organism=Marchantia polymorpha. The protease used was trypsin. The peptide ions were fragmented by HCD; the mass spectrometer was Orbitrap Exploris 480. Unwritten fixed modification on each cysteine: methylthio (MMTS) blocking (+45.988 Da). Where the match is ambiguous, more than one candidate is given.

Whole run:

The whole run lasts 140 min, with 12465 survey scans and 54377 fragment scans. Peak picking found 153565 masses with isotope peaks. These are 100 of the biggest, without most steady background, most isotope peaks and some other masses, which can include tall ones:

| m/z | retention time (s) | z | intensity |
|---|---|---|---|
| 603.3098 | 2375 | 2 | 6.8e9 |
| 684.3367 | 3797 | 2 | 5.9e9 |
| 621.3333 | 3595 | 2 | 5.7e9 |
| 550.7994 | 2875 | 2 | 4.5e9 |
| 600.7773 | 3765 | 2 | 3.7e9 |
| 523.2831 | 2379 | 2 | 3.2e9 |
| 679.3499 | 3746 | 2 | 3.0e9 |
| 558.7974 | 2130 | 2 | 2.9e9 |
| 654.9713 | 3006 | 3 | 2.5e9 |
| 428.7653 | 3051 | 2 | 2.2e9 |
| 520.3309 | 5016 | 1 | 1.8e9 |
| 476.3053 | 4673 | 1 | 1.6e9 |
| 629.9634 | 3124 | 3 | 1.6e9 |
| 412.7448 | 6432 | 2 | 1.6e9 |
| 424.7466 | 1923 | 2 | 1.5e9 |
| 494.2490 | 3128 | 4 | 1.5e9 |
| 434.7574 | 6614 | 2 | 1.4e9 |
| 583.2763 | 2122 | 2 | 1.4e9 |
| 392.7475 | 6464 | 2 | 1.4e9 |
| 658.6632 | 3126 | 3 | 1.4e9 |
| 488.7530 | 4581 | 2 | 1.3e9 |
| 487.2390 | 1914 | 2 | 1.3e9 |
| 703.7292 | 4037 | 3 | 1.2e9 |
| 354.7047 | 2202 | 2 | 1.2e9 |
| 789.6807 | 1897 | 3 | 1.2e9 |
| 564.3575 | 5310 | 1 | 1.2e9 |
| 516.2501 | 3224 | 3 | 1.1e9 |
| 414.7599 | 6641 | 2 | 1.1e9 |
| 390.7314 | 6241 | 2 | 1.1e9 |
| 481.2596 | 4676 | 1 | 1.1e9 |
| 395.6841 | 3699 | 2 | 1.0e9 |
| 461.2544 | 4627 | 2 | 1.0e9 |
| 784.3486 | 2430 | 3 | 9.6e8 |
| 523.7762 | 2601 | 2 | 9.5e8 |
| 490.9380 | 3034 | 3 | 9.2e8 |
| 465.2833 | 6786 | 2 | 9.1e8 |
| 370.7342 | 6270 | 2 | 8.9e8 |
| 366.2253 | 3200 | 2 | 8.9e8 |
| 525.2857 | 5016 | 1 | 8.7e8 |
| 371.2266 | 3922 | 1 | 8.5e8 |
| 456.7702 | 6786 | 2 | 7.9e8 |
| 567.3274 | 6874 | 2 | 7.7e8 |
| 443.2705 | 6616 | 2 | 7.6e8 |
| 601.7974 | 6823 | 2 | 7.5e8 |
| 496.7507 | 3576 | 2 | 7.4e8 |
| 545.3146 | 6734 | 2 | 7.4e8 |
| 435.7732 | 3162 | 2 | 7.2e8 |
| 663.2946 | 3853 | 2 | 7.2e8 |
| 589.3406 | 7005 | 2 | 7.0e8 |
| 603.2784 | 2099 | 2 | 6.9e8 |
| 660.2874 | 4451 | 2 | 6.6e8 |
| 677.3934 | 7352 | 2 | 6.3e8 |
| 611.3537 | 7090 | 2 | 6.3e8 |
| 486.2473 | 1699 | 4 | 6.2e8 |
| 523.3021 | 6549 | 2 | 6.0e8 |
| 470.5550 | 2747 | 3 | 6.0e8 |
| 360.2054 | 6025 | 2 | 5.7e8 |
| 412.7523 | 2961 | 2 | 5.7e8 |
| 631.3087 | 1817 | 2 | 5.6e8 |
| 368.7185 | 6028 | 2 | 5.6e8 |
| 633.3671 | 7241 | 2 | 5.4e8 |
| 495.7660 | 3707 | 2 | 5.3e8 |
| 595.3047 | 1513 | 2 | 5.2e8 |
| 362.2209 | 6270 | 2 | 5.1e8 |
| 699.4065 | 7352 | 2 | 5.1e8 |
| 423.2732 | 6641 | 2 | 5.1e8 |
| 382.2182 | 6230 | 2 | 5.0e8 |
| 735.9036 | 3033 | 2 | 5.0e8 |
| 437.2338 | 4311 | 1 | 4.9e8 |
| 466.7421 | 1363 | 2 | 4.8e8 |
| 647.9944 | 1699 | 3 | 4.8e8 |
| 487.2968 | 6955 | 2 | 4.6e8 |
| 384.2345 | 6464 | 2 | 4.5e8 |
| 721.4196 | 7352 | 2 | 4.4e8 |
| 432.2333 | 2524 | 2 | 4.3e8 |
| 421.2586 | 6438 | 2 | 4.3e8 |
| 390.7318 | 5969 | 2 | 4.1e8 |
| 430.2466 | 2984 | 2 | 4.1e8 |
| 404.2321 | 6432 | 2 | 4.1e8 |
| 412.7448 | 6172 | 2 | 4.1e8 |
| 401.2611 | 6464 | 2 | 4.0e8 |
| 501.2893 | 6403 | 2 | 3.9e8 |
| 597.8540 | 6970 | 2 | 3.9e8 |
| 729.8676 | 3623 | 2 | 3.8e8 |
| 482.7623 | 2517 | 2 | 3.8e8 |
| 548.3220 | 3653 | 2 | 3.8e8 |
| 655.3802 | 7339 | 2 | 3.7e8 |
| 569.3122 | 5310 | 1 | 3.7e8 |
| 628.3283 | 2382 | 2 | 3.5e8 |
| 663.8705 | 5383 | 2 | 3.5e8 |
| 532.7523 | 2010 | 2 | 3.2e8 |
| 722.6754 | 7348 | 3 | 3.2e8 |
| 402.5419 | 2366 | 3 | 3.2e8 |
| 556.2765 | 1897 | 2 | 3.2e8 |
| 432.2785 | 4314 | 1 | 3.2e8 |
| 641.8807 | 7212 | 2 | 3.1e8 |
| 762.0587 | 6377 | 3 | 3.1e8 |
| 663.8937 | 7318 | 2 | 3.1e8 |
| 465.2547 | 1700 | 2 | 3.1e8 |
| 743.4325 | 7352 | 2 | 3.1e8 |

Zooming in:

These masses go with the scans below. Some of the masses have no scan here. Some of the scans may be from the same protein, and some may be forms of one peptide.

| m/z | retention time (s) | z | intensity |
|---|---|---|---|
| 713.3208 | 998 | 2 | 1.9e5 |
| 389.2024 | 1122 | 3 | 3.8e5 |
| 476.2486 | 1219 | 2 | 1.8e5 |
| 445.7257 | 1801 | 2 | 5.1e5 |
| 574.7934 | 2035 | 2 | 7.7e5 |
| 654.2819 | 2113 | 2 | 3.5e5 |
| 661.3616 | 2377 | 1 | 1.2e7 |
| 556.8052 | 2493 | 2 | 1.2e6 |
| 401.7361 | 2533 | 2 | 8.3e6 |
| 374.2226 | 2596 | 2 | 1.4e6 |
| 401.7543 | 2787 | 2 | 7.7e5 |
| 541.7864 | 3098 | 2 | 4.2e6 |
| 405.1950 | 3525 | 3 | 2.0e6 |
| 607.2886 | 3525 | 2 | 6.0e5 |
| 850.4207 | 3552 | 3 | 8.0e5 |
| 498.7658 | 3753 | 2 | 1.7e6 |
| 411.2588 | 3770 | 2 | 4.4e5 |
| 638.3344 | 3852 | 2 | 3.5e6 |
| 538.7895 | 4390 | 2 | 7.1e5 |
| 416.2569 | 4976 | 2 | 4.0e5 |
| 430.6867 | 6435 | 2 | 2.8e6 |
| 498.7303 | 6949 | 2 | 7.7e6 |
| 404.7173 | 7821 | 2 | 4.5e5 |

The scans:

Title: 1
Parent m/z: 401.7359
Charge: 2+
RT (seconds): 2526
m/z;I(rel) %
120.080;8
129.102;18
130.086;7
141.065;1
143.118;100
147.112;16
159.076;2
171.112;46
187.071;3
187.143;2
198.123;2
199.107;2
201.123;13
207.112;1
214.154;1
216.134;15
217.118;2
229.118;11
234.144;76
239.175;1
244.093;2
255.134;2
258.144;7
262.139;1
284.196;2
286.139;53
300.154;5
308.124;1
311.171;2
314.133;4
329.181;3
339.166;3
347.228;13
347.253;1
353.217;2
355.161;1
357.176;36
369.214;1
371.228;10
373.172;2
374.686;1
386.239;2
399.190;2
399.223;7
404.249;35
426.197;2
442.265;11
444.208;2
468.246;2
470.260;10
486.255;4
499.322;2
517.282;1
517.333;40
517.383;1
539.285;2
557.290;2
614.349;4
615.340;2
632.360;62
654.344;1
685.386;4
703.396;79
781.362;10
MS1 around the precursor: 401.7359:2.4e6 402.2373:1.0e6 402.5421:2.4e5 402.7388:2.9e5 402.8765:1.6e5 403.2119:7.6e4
Labelled peaks: 143.118: a2 | 703.396: y7 | 234.144: y2 | 632.360: y6 | 286.139: b3 | 171.112: b2 | 517.333: y5 | 357.176: internal ADLG | 404.249: y4 | 129.102: y1-H2O | 147.112: y1 | 216.134: y2-H2O | 347.228: y3 | 201.123: internal IS | 229.118: internal DL | 371.228: a4 | 258.144: a3 | 130.086: y1-NH3 | 399.223: b4 | 300.154: internal ADL | 685.386: y7-H2O | 614.349: y6-H2O | 187.071: internal AD | 284.196: internal LGI | 499.322: y5-H2O | 159.076: internal AD-CO | 386.239: y4-H2O | 615.340: y6-NH3 | 217.118: y2-NH3
Possible identities: {"VADLGISK": "99%"}
Protein: Protein kinase domain-containing protein (AXG93_3472s1030, A0A176WMU2)

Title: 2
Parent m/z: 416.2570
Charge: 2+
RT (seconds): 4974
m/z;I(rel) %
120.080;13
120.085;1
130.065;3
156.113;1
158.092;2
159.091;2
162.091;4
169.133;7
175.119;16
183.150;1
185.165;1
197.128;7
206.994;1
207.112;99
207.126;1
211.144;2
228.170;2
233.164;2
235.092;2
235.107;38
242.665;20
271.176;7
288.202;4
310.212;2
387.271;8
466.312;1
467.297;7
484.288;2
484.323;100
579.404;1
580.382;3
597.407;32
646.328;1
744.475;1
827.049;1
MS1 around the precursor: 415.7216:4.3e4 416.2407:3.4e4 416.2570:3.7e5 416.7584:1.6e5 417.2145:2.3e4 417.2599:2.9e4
Labelled peaks: 484.323: y4 | 207.112: a2 | 235.107: b2 | 597.407: y5 | 242.665: y4(2+) | 175.119: y1 | 120.080: imm F | 387.271: y3 | 271.176: y2-NH3 | 467.297: y4-NH3 | 197.128: internal PV | 169.133: internal PV-CO | 288.202: y2 | 580.382: y5-NH3 | 211.144: internal LP | 310.212: internal LPV | 158.092: y1-NH3 | 744.475: y6 | 183.150: internal LP-CO | 466.312: y4-H2O
Possible identities: {"SFLPVLR": "99%"}
Protein: Activator of Hsp90 ATPase AHSA1-like N-terminal domain-containing protein (AXG93_1231s1170, A0A176VQ35)

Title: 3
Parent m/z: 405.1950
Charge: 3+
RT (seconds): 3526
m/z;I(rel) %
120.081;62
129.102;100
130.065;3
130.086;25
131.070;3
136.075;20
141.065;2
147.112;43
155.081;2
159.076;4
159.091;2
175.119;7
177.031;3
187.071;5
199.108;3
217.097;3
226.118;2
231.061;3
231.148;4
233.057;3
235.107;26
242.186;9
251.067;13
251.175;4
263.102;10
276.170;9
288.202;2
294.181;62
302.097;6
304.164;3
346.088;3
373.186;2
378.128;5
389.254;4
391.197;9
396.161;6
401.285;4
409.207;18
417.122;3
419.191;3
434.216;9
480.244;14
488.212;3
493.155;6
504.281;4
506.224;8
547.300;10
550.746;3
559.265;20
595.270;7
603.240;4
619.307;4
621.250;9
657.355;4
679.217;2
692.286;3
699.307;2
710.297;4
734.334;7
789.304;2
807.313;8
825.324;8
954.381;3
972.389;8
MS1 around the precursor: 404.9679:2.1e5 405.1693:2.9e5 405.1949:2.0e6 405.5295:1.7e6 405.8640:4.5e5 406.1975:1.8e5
Labelled peaks: 129.102: y1-H2O | 294.181: y2 | 120.081: imm F | 147.112: y1 | 235.107: internal FD-CO | 130.086: y1-NH3 | 409.207: y3 | 480.244: y4 | 263.102: internal FD | 391.197: y3-H2O | 276.170: y2-H2O | 242.186: b2 | 825.324: y7 | 807.313: y7-H2O | 972.389: y8 | 506.224: internal KFDD | 595.270: y5 | 734.334: b6 | 493.155: internal FDDD | 302.097: internal DDA | 187.071: internal DA | 378.128: internal FDD | 710.297: y6 | 159.076: internal DA-CO | 504.281: b4 | 389.254: b3 | 619.307: b5 | 231.061: internal DD | 954.381: y8-H2O | 417.122: internal DDDA | 550.746: y9(2+) | 346.088: internal DDD | 692.286: y6-H2O
Possible identities: {"LKFDDDADFK": "99%"}
Protein: arginine--tRNA ligase (AXG93_3459s1170, A0A176W4C6)

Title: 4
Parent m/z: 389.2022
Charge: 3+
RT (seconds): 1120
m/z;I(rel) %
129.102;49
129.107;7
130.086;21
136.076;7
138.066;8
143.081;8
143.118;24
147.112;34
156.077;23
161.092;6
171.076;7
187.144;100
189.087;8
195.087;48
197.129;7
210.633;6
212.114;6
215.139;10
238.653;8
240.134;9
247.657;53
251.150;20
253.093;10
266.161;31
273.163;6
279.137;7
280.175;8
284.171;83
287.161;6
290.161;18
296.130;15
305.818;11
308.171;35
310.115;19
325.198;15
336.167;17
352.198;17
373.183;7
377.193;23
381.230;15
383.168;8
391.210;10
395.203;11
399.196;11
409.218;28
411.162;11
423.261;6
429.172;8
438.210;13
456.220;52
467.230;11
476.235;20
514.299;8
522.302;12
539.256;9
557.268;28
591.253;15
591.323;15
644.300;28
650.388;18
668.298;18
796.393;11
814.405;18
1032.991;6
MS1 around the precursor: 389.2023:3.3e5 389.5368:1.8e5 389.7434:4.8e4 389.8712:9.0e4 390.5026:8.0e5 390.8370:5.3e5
Labelled peaks: 187.144: a2 | 284.171: y2 | 456.220: y4 | 129.102: y1-H2O | 195.087: internal HG | 308.171: internal LHG | 147.112: y1 | 266.161: y2-H2O | 557.268: y5 | 644.300: y6 | 409.218: b4 | 130.086: y1-NH3 | 476.235: y9(2+) | 251.150: internal LH | 310.115: internal GDH | 814.405: y8 | 352.198: b3 | 591.323: b6-H2O | 438.210: y4-H2O | 522.302: b5 | 395.203: internal HGLS | 796.393: y8-H2O | 411.162: internal TGDH | 467.230: y9-H2O(2+) | 399.196: y3 | 391.210: b4-H2O | 253.093: internal DH | 215.139: b2 | 539.256: y5-H2O | 189.087: internal ST | 197.129: b2-H2O | 171.076: internal ST-H2O | 279.137: y5(2+) | 161.092: internal ST-CO
Possible identities: {"TLHGLSTGDHK": "99%"}
Protein: Plasma membrane ATPase (Mp_3g07690, A0AAF6AYG3)

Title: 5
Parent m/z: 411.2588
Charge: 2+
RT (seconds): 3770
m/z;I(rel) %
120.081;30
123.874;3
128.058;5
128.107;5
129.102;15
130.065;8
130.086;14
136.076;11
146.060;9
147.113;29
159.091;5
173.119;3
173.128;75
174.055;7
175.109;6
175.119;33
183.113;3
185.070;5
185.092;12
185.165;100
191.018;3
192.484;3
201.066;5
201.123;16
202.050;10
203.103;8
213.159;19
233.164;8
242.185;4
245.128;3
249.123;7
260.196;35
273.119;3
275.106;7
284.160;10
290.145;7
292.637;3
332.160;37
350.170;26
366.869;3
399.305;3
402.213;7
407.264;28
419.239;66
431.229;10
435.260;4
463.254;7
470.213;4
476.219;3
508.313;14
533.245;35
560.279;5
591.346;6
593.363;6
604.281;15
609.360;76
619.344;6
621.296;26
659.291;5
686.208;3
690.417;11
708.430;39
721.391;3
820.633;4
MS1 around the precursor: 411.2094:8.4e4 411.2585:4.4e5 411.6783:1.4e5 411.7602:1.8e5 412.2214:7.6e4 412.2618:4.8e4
Labelled peaks: 185.165: a2 | 609.360: y5 | 173.128: internal VT-CO | 708.430: y6 | 332.160: internal TTF-H2O | 260.196: y2 | 120.081: imm F | 147.113: y1 | 407.264: y3 | 350.170: internal TTF | 213.159: b2 | 201.123: internal VT | 129.102: y1-H2O | 130.086: y1-NH3 | 508.313: y4 | 185.092: internal TT-H2O | 690.417: y6-H2O | 203.103: internal TT | 463.254: internal TTFL | 249.123: internal TF | 591.346: y5-H2O | 175.109: internal TT-CO | 242.185: y2-H2O | 183.113: internal VT-H2O
Possible identities: {"IVTTFLK": "99%"}
Protein: Helicase ATP-binding domain-containing protein (Mp_1g01200, A0AAF6AK87)

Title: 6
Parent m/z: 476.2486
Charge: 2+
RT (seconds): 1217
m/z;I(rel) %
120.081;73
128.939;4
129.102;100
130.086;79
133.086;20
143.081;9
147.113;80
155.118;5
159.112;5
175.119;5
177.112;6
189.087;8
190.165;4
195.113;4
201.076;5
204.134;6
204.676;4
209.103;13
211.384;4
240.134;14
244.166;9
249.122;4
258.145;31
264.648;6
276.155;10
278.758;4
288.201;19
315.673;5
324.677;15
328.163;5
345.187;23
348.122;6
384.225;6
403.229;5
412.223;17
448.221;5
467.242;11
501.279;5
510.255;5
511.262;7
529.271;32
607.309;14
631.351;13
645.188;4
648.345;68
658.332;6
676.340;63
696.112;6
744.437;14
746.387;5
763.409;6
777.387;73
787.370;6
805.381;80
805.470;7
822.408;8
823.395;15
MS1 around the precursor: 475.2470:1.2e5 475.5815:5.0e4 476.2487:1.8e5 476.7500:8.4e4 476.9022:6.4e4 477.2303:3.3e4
Labelled peaks: 129.102: y1-H2O | 147.113: y1 | 805.381: b7 | 130.086: y1-NH3 | 120.081: imm F | 777.387: a7 | 648.345: a6 | 676.340: b6 | 529.271: b5 | 258.145: y2-H2O | 345.187: b3 | 607.309: y5 | 467.242: parent-H2O(2+) | 276.155: y2 | 189.087: b2 | 511.262: b5-H2O | 787.370: b7-H2O | 763.409: y6 | 658.332: b6-H2O | 510.255: y4 | 501.279: a5 | 328.163: b3-NH3 | 746.387: y6-NH3
Possible identities: {"STRPSFEK": "99%"}
Protein: Uncharacterized protein (AXG93_131s1230, A0A176W1C4)

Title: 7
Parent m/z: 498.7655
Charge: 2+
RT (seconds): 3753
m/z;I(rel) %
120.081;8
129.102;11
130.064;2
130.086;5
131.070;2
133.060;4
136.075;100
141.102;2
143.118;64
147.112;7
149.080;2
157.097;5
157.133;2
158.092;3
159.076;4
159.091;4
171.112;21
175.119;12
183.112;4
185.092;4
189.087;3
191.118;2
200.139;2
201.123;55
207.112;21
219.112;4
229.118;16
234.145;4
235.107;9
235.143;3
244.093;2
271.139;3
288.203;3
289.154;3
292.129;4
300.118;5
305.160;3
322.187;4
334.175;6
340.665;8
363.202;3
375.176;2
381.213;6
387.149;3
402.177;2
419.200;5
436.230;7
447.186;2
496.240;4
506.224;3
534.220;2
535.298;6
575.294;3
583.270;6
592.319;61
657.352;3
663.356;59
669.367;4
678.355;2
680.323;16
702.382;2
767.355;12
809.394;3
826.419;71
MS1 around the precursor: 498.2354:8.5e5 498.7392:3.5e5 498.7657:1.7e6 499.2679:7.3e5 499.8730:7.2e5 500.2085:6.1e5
Labelled peaks: 136.075: imm Y | 826.419: y7 | 143.118: a2 | 592.319: y5 | 663.356: y6 | 207.112: internal YA-CO | 171.112: b2 | 175.119: y1 | 129.102: internal GV-CO | 235.107: internal YA | 120.081: imm F | 436.230: y3 | 334.175: b3 | 535.298: y4 | 157.097: internal GV | 419.200: y3-NH3 | 292.129: internal YAG | 322.187: y2 | 305.160: y2-NH3 | 158.092: y1-NH3 | 809.394: y7-NH3 | 575.294: y5-NH3 | 271.139: internal GVN
Possible identities: {"AVYAGVNFR": "99%"}
Protein: phosphopyruvate hydratase (AXG93_1783s1050, A0A176VF03)

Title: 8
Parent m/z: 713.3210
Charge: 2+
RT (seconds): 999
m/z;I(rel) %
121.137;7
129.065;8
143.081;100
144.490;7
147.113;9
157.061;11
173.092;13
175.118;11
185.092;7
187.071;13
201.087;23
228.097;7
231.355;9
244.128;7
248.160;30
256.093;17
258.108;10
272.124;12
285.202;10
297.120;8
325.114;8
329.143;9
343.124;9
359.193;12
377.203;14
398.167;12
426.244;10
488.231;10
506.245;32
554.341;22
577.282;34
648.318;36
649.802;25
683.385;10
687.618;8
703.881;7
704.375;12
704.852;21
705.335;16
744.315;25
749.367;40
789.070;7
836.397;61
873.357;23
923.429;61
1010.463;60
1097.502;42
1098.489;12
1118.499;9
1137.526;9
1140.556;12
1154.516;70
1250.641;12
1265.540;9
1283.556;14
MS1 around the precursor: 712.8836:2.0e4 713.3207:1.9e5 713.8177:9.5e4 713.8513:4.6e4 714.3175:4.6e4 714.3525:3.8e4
Labelled peaks: 143.081: b2 | 1154.516: y12 | 836.397: y8 | 923.429: y9 | 1010.463: y10 | 1097.502: y11 | 749.367: y7 | 648.318: y6 | 577.282: y5 | 506.245: y4 | 248.160: y2 | 201.087: internal AE | 377.203: y3 | 1283.556: y13 | 173.092: internal TA | 187.071: internal EG | 359.193: y3-H2O | 398.167: b5-H2O | 272.124: b3 | 258.108: internal AEG | 488.231: y4-H2O | 147.113: y1 | 1265.540: y13-H2O | 329.143: b4 | 244.128: a3
Possible identities: {"AAEGSSSSTAAEETK": "99%"}
Protein: Uncharacterized protein (AXG93_2225s1040, A0A176W4G2)

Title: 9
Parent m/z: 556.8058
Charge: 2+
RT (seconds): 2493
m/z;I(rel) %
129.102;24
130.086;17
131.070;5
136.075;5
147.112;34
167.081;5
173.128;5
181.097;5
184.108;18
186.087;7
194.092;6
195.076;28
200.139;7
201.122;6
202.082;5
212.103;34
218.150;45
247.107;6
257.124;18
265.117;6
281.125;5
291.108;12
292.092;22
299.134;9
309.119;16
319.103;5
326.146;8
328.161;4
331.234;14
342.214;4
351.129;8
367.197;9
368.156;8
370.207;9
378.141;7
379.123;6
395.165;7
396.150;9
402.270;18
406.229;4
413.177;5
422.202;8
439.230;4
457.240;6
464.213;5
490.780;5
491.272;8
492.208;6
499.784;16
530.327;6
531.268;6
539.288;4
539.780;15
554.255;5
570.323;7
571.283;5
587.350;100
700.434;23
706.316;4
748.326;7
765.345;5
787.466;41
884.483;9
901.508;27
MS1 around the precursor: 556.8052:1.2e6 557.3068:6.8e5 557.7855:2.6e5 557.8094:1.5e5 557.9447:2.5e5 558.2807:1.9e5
Labelled peaks: 587.350: y6 | 218.150: y2 | 787.466: y8 | 212.103: b2 | 147.112: y1 | 195.076: b2-NH3 | 901.508: y9 | 129.102: y1-H2O | 700.434: y7 | 184.108: a2 | 402.270: y4 | 257.124: internal GQA | 130.086: y1-NH3 | 499.784: y10(2+) | 309.119: b3-NH3 | 331.234: y3 | 396.150: b4-NH3 | 370.207: internal IGQA | 884.483: y9-NH3 | 299.134: internal PNS | 491.272: y10-NH3(2+) | 326.146: b3 | 186.087: internal GQ | 200.139: y2-H2O | 570.323: y6-NH3 | 395.165: b4-H2O | 194.092: b2-H2O | 201.122: y2-NH3 | 530.327: y5 | 765.345: b8-NH3 | 490.780: y10-H2O(2+) | 413.177: b4 | 202.082: internal NS | 281.125: internal PNS-H2O
Possible identities: {"NPNSIGQAIAK": "99%"}
Protein: arginine--tRNA ligase (AXG93_3459s1170, A0A176W4C6)

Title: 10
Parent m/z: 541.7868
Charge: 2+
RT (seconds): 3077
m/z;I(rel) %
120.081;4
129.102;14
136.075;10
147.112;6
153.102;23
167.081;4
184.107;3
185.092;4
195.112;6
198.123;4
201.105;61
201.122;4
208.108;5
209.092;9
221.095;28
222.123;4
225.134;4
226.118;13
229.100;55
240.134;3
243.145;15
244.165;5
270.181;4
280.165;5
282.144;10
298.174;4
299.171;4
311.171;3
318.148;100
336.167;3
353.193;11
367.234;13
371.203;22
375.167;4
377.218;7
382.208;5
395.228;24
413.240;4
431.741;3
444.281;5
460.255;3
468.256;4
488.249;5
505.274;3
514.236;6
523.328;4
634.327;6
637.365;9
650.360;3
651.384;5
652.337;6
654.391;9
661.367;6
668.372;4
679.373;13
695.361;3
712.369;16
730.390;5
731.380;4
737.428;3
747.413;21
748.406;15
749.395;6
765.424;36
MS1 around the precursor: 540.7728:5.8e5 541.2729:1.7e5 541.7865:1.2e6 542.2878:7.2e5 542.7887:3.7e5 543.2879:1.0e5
Labelled peaks: 318.148: y3 | 201.105: internal PM-CO | 229.100: internal PM | 765.424: b7 | 221.095: y2 | 395.228: internal PPSI | 371.203: b3 | 747.413: b7-H2O | 712.369: y7 | 243.145: b2 | 226.118: b2-NH3 | 353.193: b3-H2O | 282.144: internal PPS | 652.337: b6 | 634.327: b6-H2O | 195.112: internal PP | 280.165: internal PSI-H2O | 225.134: b2-H2O | 167.081: internal PS-H2O | 468.256: b4 | 298.174: internal PSI | 185.092: internal PS | 201.122: internal SI | 431.741: b8(2+) | 737.428: a7
Possible identities: {"NKQPPSIPMA": "99%"}
Protein: Ammonium transporter (AXG93_857s1490, A0A176WD44)

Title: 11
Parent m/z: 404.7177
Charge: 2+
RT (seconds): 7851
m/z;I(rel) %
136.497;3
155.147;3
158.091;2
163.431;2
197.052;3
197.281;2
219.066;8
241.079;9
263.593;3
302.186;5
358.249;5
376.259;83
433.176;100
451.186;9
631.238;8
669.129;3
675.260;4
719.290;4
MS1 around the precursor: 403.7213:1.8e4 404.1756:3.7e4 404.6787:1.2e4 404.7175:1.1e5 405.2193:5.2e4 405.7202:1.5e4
Labelled peaks: nothing assigned
Possible identities: unassigned

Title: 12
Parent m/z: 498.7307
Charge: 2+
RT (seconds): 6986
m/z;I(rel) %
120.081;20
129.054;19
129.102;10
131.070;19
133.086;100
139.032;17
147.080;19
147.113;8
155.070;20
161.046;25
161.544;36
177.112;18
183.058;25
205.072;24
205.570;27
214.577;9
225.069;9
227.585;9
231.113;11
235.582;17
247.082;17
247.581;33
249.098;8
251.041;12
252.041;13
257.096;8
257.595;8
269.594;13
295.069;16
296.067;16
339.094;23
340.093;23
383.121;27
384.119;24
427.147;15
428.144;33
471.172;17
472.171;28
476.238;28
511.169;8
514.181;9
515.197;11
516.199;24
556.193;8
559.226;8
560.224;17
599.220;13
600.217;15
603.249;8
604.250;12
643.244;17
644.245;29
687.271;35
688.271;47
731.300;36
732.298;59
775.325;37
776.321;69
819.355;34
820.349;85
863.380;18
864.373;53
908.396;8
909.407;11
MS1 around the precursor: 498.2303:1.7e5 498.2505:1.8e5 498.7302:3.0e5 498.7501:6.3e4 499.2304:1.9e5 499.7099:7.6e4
Labelled peaks: nothing assigned
Possible identities: no reliable match

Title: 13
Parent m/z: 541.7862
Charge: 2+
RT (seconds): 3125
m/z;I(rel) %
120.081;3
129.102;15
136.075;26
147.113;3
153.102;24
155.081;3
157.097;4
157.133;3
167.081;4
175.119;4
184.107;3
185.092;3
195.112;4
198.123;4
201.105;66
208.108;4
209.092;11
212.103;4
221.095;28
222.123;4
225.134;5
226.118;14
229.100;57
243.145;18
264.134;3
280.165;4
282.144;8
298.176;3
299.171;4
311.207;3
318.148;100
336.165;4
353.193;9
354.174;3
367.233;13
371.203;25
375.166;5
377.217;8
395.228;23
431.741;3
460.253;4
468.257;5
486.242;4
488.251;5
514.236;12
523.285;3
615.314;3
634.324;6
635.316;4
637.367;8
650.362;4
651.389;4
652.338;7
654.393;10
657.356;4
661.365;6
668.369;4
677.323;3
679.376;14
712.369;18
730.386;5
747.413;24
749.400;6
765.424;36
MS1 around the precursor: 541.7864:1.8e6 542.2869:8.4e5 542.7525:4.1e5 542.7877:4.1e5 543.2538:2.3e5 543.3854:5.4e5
Same precursor as scan 10. Shared peaks include that scan's b3, b4, b6, b7, b8(2+), y2, y3 and y7.
Labelled peaks: 318.148: y3 | 201.105: internal PM-CO | 229.100: internal PM | 765.424: b7 | 221.095: y2 | 371.203: b3 | 747.413: b7-H2O | 395.228: internal PPSI | 243.145: b2 | 712.369: y7 | 226.118: b2-NH3 | 353.193: b3-H2O | 282.144: internal PPS | 652.338: b6 | 634.324: b6-H2O | 225.134: b2-H2O | 468.257: b4 | 195.112: internal PP | 280.165: internal PSI-H2O | 167.081: internal PS-H2O | 635.316: b6-NH3 | 157.097: internal PS-CO | 185.092: internal PS | 354.174: b3-NH3 | 431.741: b8(2+) | 264.134: internal PPS-H2O | 298.176: internal PSI | 615.314: y6
Possible identities: {"NKQPPSIPMA": "99%"}
Protein: Ammonium transporter (AXG93_857s1490, A0A176WD44)

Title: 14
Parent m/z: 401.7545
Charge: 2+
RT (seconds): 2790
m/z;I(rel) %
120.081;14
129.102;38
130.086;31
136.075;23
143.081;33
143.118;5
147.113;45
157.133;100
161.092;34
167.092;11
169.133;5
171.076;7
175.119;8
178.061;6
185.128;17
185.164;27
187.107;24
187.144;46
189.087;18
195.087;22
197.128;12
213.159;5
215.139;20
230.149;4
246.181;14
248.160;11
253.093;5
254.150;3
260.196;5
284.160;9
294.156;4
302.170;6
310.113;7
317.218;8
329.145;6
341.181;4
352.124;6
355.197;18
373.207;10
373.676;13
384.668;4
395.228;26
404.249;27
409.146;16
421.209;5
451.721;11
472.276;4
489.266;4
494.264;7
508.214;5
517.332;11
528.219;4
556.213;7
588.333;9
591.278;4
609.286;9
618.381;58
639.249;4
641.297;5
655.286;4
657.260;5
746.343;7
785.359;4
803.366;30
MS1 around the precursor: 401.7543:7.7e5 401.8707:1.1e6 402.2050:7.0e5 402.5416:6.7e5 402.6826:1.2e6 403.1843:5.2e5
Labelled peaks: 157.133: a2 | 618.381: y6 | 147.113: y1 | 129.102: y1-H2O | 130.086: y1-NH3 | 404.249: y4 | 185.128: b2 | 246.181: y2 | 517.332: y5 | 373.207: internal TISA | 284.160: internal TIS-H2O | 317.218: y3 | 302.170: internal TIS
Possible identities: {"AITISAVK": "99%"}
Protein: phosphopyruvate hydratase (AXG93_1783s1050, A0A176VF03)

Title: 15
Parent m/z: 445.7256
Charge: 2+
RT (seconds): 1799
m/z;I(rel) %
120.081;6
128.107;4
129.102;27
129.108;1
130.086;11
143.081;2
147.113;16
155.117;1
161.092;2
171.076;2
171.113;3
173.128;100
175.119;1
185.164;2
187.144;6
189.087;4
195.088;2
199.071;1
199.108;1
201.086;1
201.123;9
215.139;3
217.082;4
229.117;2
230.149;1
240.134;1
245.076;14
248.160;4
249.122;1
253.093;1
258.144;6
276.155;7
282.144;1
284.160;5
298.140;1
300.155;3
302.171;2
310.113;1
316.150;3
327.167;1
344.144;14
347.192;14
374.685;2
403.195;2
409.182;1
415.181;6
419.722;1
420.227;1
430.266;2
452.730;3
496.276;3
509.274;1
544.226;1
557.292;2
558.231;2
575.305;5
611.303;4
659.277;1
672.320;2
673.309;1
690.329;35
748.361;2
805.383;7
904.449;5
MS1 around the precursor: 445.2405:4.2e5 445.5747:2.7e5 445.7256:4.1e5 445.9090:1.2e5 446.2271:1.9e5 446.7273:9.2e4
Labelled peaks: 173.128: a2 | 690.329: y6 | 129.102: y1-H2O | 147.113: y1 | 245.076: internal DE | 347.192: y3 | 344.144: internal DEV | 130.086: y1-NH3 | 201.123: b2 | 276.155: y2 | 258.144: y2-H2O | 415.181: internal DEVA | 575.305: y5 | 217.082: internal DE-CO | 171.113: internal VA | 316.150: b3 | 300.155: internal EVA | 672.320: y6-H2O | 557.292: y5-H2O | 229.117: internal ID | 201.086: internal AE | 282.144: internal EVA-H2O | 298.140: b3-H2O | 673.309: y6-NH3
Possible identities: {"SIDEVAEK": "85%"}
Protein: Uncharacterized protein (AXG93_3562s1030, A0A176WUB7)

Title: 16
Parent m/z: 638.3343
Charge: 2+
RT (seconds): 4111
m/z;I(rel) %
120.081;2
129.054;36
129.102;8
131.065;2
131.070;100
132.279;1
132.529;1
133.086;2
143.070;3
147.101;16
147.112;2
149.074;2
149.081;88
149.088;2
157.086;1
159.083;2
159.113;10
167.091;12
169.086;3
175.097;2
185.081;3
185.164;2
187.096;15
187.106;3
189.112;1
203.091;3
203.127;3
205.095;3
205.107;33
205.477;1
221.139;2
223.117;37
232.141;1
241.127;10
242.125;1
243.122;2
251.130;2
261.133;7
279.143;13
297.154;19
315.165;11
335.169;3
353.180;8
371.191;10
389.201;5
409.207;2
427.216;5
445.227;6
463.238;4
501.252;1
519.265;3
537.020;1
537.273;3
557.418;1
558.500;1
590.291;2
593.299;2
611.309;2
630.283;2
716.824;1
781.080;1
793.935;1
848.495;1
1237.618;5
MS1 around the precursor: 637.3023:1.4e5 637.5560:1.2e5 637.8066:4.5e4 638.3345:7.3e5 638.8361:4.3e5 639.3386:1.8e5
Labelled peaks: nothing assigned
Possible identities: not identified

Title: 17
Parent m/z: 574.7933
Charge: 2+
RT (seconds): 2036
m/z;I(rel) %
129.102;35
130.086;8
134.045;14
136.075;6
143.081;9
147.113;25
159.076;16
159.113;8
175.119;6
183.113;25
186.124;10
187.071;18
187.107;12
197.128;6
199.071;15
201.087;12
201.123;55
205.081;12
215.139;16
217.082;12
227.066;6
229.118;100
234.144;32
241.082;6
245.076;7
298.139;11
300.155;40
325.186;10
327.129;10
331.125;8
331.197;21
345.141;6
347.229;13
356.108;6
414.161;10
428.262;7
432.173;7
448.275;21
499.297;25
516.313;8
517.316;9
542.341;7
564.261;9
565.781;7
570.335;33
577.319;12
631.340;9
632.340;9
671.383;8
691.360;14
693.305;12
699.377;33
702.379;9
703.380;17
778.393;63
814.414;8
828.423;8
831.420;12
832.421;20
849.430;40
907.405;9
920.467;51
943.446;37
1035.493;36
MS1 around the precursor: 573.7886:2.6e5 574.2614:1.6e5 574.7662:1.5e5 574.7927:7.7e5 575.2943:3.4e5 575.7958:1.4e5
Labelled peaks: 229.118: b2 | 778.393: y7 | 201.123: a2 | 920.467: y9 | 300.155: b3 | 849.430: y8 | 1035.493: y10 | 129.102: y1-H2O | 234.144: y2 | 147.113: y1 | 448.275: y4 | 187.071: internal DA | 159.076: internal AS | 215.139: internal TI | 691.360: y6 | 347.229: y3 | 577.319: y5 | 831.420: y8-H2O | 327.129: internal NET-H2O | 143.081: internal AA | 130.086: y1-NH3 | 331.125: internal SNE | 432.173: internal SNET | 565.781: parent-H2O(2+) | 345.141: internal NET | 197.128: internal TI-H2O
Possible identities: {"LDAASNETISK": "99%"}
Protein: Uncharacterized protein (AXG93_3562s1030, A0A176WUB7)

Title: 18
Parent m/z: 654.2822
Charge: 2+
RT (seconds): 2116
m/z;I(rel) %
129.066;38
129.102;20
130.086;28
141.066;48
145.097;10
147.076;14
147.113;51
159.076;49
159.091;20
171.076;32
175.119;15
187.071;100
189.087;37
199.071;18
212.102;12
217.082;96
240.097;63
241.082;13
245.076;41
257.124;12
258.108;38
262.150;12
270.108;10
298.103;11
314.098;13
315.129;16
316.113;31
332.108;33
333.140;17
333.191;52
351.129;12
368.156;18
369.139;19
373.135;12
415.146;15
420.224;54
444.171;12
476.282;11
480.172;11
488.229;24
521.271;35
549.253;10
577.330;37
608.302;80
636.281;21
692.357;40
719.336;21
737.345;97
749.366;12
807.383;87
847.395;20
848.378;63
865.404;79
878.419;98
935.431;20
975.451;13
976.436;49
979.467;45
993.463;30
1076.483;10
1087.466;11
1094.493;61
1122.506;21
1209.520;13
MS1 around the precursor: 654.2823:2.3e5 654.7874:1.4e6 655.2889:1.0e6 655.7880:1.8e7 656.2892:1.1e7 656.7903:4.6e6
Labelled peaks: 217.082: a2 | 147.113: y1 | 245.076: b2 | 130.086: y1-NH3 | 636.281: y6 | 129.102: y1-H2O | 935.431: y9 | 373.135: b3 | 749.366: y7 | 549.253: y5
Possible identities: {"DEQGELSSADEK": "95%"}
Protein: Helicase ATP-binding domain-containing protein (Mp_1g01200, A0AAF6AK87)

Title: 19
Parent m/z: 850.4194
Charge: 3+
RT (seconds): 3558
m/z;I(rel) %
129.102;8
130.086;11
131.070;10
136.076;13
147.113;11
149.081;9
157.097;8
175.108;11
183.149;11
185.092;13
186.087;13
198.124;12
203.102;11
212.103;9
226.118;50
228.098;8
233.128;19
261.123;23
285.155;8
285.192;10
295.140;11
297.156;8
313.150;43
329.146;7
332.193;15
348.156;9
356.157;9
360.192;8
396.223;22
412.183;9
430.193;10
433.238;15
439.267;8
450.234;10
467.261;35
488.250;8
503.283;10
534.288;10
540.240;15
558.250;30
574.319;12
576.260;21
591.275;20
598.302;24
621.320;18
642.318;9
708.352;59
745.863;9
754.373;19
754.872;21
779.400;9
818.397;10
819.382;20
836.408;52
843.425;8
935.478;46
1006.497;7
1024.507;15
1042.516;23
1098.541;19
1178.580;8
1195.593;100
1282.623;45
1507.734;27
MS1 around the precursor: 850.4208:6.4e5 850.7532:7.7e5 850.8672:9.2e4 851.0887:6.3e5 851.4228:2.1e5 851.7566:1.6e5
Labelled peaks: 1195.593: y11 | 708.352: y7 | 836.408: y8 | 226.118: internal QP | 935.478: y9 | 1282.623: y12 | 313.150: internal PQS | 467.261: internal PLGQA | 558.250: b6-H2O | 1507.734: y14 | 598.302: y11(2+) | 1042.516: b11 | 261.123: internal PY | 396.223: internal QPLG | 576.260: b6 | 754.872: y14(2+) M+1 | 819.382: y8-NH3 | 1098.541: y10 | 233.128: internal PY-CO | 754.373: y14(2+) | 621.320: y6 | 332.193: y3 | 1024.507: b11-H2O | 433.238: y4 | 185.092: b2-H2O | 186.087: internal GQ | 136.076: imm Y | 198.124: internal QP-CO | 175.108: a2 | 147.113: y1 | 295.140: internal PQS-H2O | 130.086: y1-NH3 | 203.102: b2 | 534.288: y5 | 818.397: y8-H2O | 430.193: b5-H2O | 348.156: internal SPY | 745.863: y14-NH3(2+) | 297.156: internal QAP | 129.102: y1-H2O | 360.192: internal PYV | 843.425: b9 | 488.250: internal PYVQ | 329.146: b4-H2O
Possible identities: {"TTSGTQPLGQAPQSPYVQSSTTGQK": "99%"}
Protein: GRAM domain-containing protein (AXG93_392s1190, A0A176WSL9)

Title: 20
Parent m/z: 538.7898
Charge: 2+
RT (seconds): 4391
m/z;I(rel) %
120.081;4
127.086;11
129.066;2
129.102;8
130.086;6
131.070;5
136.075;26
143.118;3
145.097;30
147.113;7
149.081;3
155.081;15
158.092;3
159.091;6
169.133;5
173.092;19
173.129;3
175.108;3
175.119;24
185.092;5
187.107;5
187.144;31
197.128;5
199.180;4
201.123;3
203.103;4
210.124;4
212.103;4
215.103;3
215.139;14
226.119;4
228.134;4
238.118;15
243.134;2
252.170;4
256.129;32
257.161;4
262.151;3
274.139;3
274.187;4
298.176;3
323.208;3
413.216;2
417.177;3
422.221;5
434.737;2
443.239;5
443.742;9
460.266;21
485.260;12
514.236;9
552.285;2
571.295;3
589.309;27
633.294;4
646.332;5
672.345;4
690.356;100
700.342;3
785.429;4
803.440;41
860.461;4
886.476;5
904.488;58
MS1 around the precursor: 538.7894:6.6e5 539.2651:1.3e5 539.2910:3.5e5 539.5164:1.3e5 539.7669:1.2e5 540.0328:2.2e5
Labelled peaks: 690.356: y5 | 904.488: y7 | 803.440: y6 | 256.129: b3-H2O | 187.144: internal TL-CO | 145.097: a2 | 589.309: y4 | 175.119: y1 | 460.266: y3 | 173.092: b2 | 155.081: b2-H2O | 215.139: internal TL | 443.742: y7-H2O(2+) | 159.091: imm W | 197.128: internal TL-H2O | 443.239: y3-NH3 | 185.092: internal TT-H2O | 886.476: y7-H2O | 274.187: y2 | 257.161: y2-NH3 | 785.429: y6-H2O | 672.345: y5-H2O | 203.103: internal TT | 158.092: y1-NH3 | 571.295: y4-H2O | 417.177: internal TEW | 274.139: b3 | 175.108: internal TT-CO
Possible identities: {"ATTLTEWVR": "99%"}
Protein: Protein kinase domain-containing protein (AXG93_3472s1030, A0A176WMU2)

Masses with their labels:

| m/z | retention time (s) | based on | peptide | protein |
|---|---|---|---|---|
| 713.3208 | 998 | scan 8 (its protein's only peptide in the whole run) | AAEGSSSSTAAEETK | Uncharacterized protein (A0A176W4G2) (rests on one peptide) |
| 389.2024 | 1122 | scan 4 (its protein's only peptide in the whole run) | TLHGLSTGDHK | Plasma membrane ATPase (A0AAF6AYG3) (rests on one peptide) |
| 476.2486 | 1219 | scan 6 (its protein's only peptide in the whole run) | STRPSFEK | Uncharacterized protein (A0A176W1C4) (rests on one peptide) |
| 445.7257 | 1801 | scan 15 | SIDEVAEK | Uncharacterized protein (A0A176WUB7) |
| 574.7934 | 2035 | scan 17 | LDAASNETISK | Uncharacterized protein (A0A176WUB7) |
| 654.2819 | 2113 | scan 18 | DEQGELSSADEK | Helicase ATP-binding domain-containing protein (A0AAF6AK87) |
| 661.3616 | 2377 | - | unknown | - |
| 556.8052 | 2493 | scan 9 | NPNSIGQAIAK | arginine--tRNA ligase (A0A176W4C6) |
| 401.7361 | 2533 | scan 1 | VADLGISK | Protein kinase domain-containing protein (A0A176WMU2) |
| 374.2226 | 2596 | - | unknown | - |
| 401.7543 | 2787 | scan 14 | AITISAVK | phosphopyruvate hydratase (A0A176VF03) |
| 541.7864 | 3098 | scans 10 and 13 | NKQPPSIPMA | Ammonium transporter (A0A176WD44) |
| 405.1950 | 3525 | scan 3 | LKFDDDADFK | arginine--tRNA ligase (A0A176W4C6) |
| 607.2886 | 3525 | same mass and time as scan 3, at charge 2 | LKFDDDADFK | arginine--tRNA ligase (A0A176W4C6) |
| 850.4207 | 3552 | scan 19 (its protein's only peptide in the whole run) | TTSGTQPLGQAPQSPYVQSSTTGQK | GRAM domain-containing protein (A0A176WSL9) (rests on one peptide) |
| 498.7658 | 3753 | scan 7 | AVYAGVNFR | phosphopyruvate hydratase (A0A176VF03) |
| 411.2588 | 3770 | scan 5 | IVTTFLK | Helicase ATP-binding domain-containing protein (A0AAF6AK87) |
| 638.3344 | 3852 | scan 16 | unknown | - |
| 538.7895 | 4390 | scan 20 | ATTLTEWVR | Protein kinase domain-containing protein (A0A176WMU2) |
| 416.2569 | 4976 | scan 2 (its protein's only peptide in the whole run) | SFLPVLR | Activator of Hsp90 ATPase AHSA1-like N-terminal domain-containing protein (A0A176VQ35) (rests on one peptide) |
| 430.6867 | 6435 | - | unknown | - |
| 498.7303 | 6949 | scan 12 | unknown | - |
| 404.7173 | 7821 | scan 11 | unknown | - |

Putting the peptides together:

- Scans 1 and 20: 2 peptides of Protein kinase domain-containing protein (AXG93_3472s1030, A0A176WMU2). These scans cover residues 581-588 and 657-665 of its 788 residues.
- Scans 3 and 9: 2 peptides of arginine--tRNA ligase (AXG93_3459s1170, A0A176W4C6). These scans cover residues 160-170 and 307-316 of its 680 residues.
- Scans 5 and 18: 2 peptides of Helicase ATP-binding domain-containing protein (Mp_1g01200, A0AAF6AK87). These scans cover residues 588-599 and 782-788 of its 1266 residues.
- Scans 7 and 14: 2 peptides of phosphopyruvate hydratase (AXG93_1783s1050, A0A176VF03). These scans cover residues 180-187 and 610-618 of its 624 residues.
- Scans 15 and 17: 2 peptides of Uncharacterized protein (AXG93_3562s1030, A0A176WUB7). These scans cover residues 69-76 and 142-152 of its 247 residues.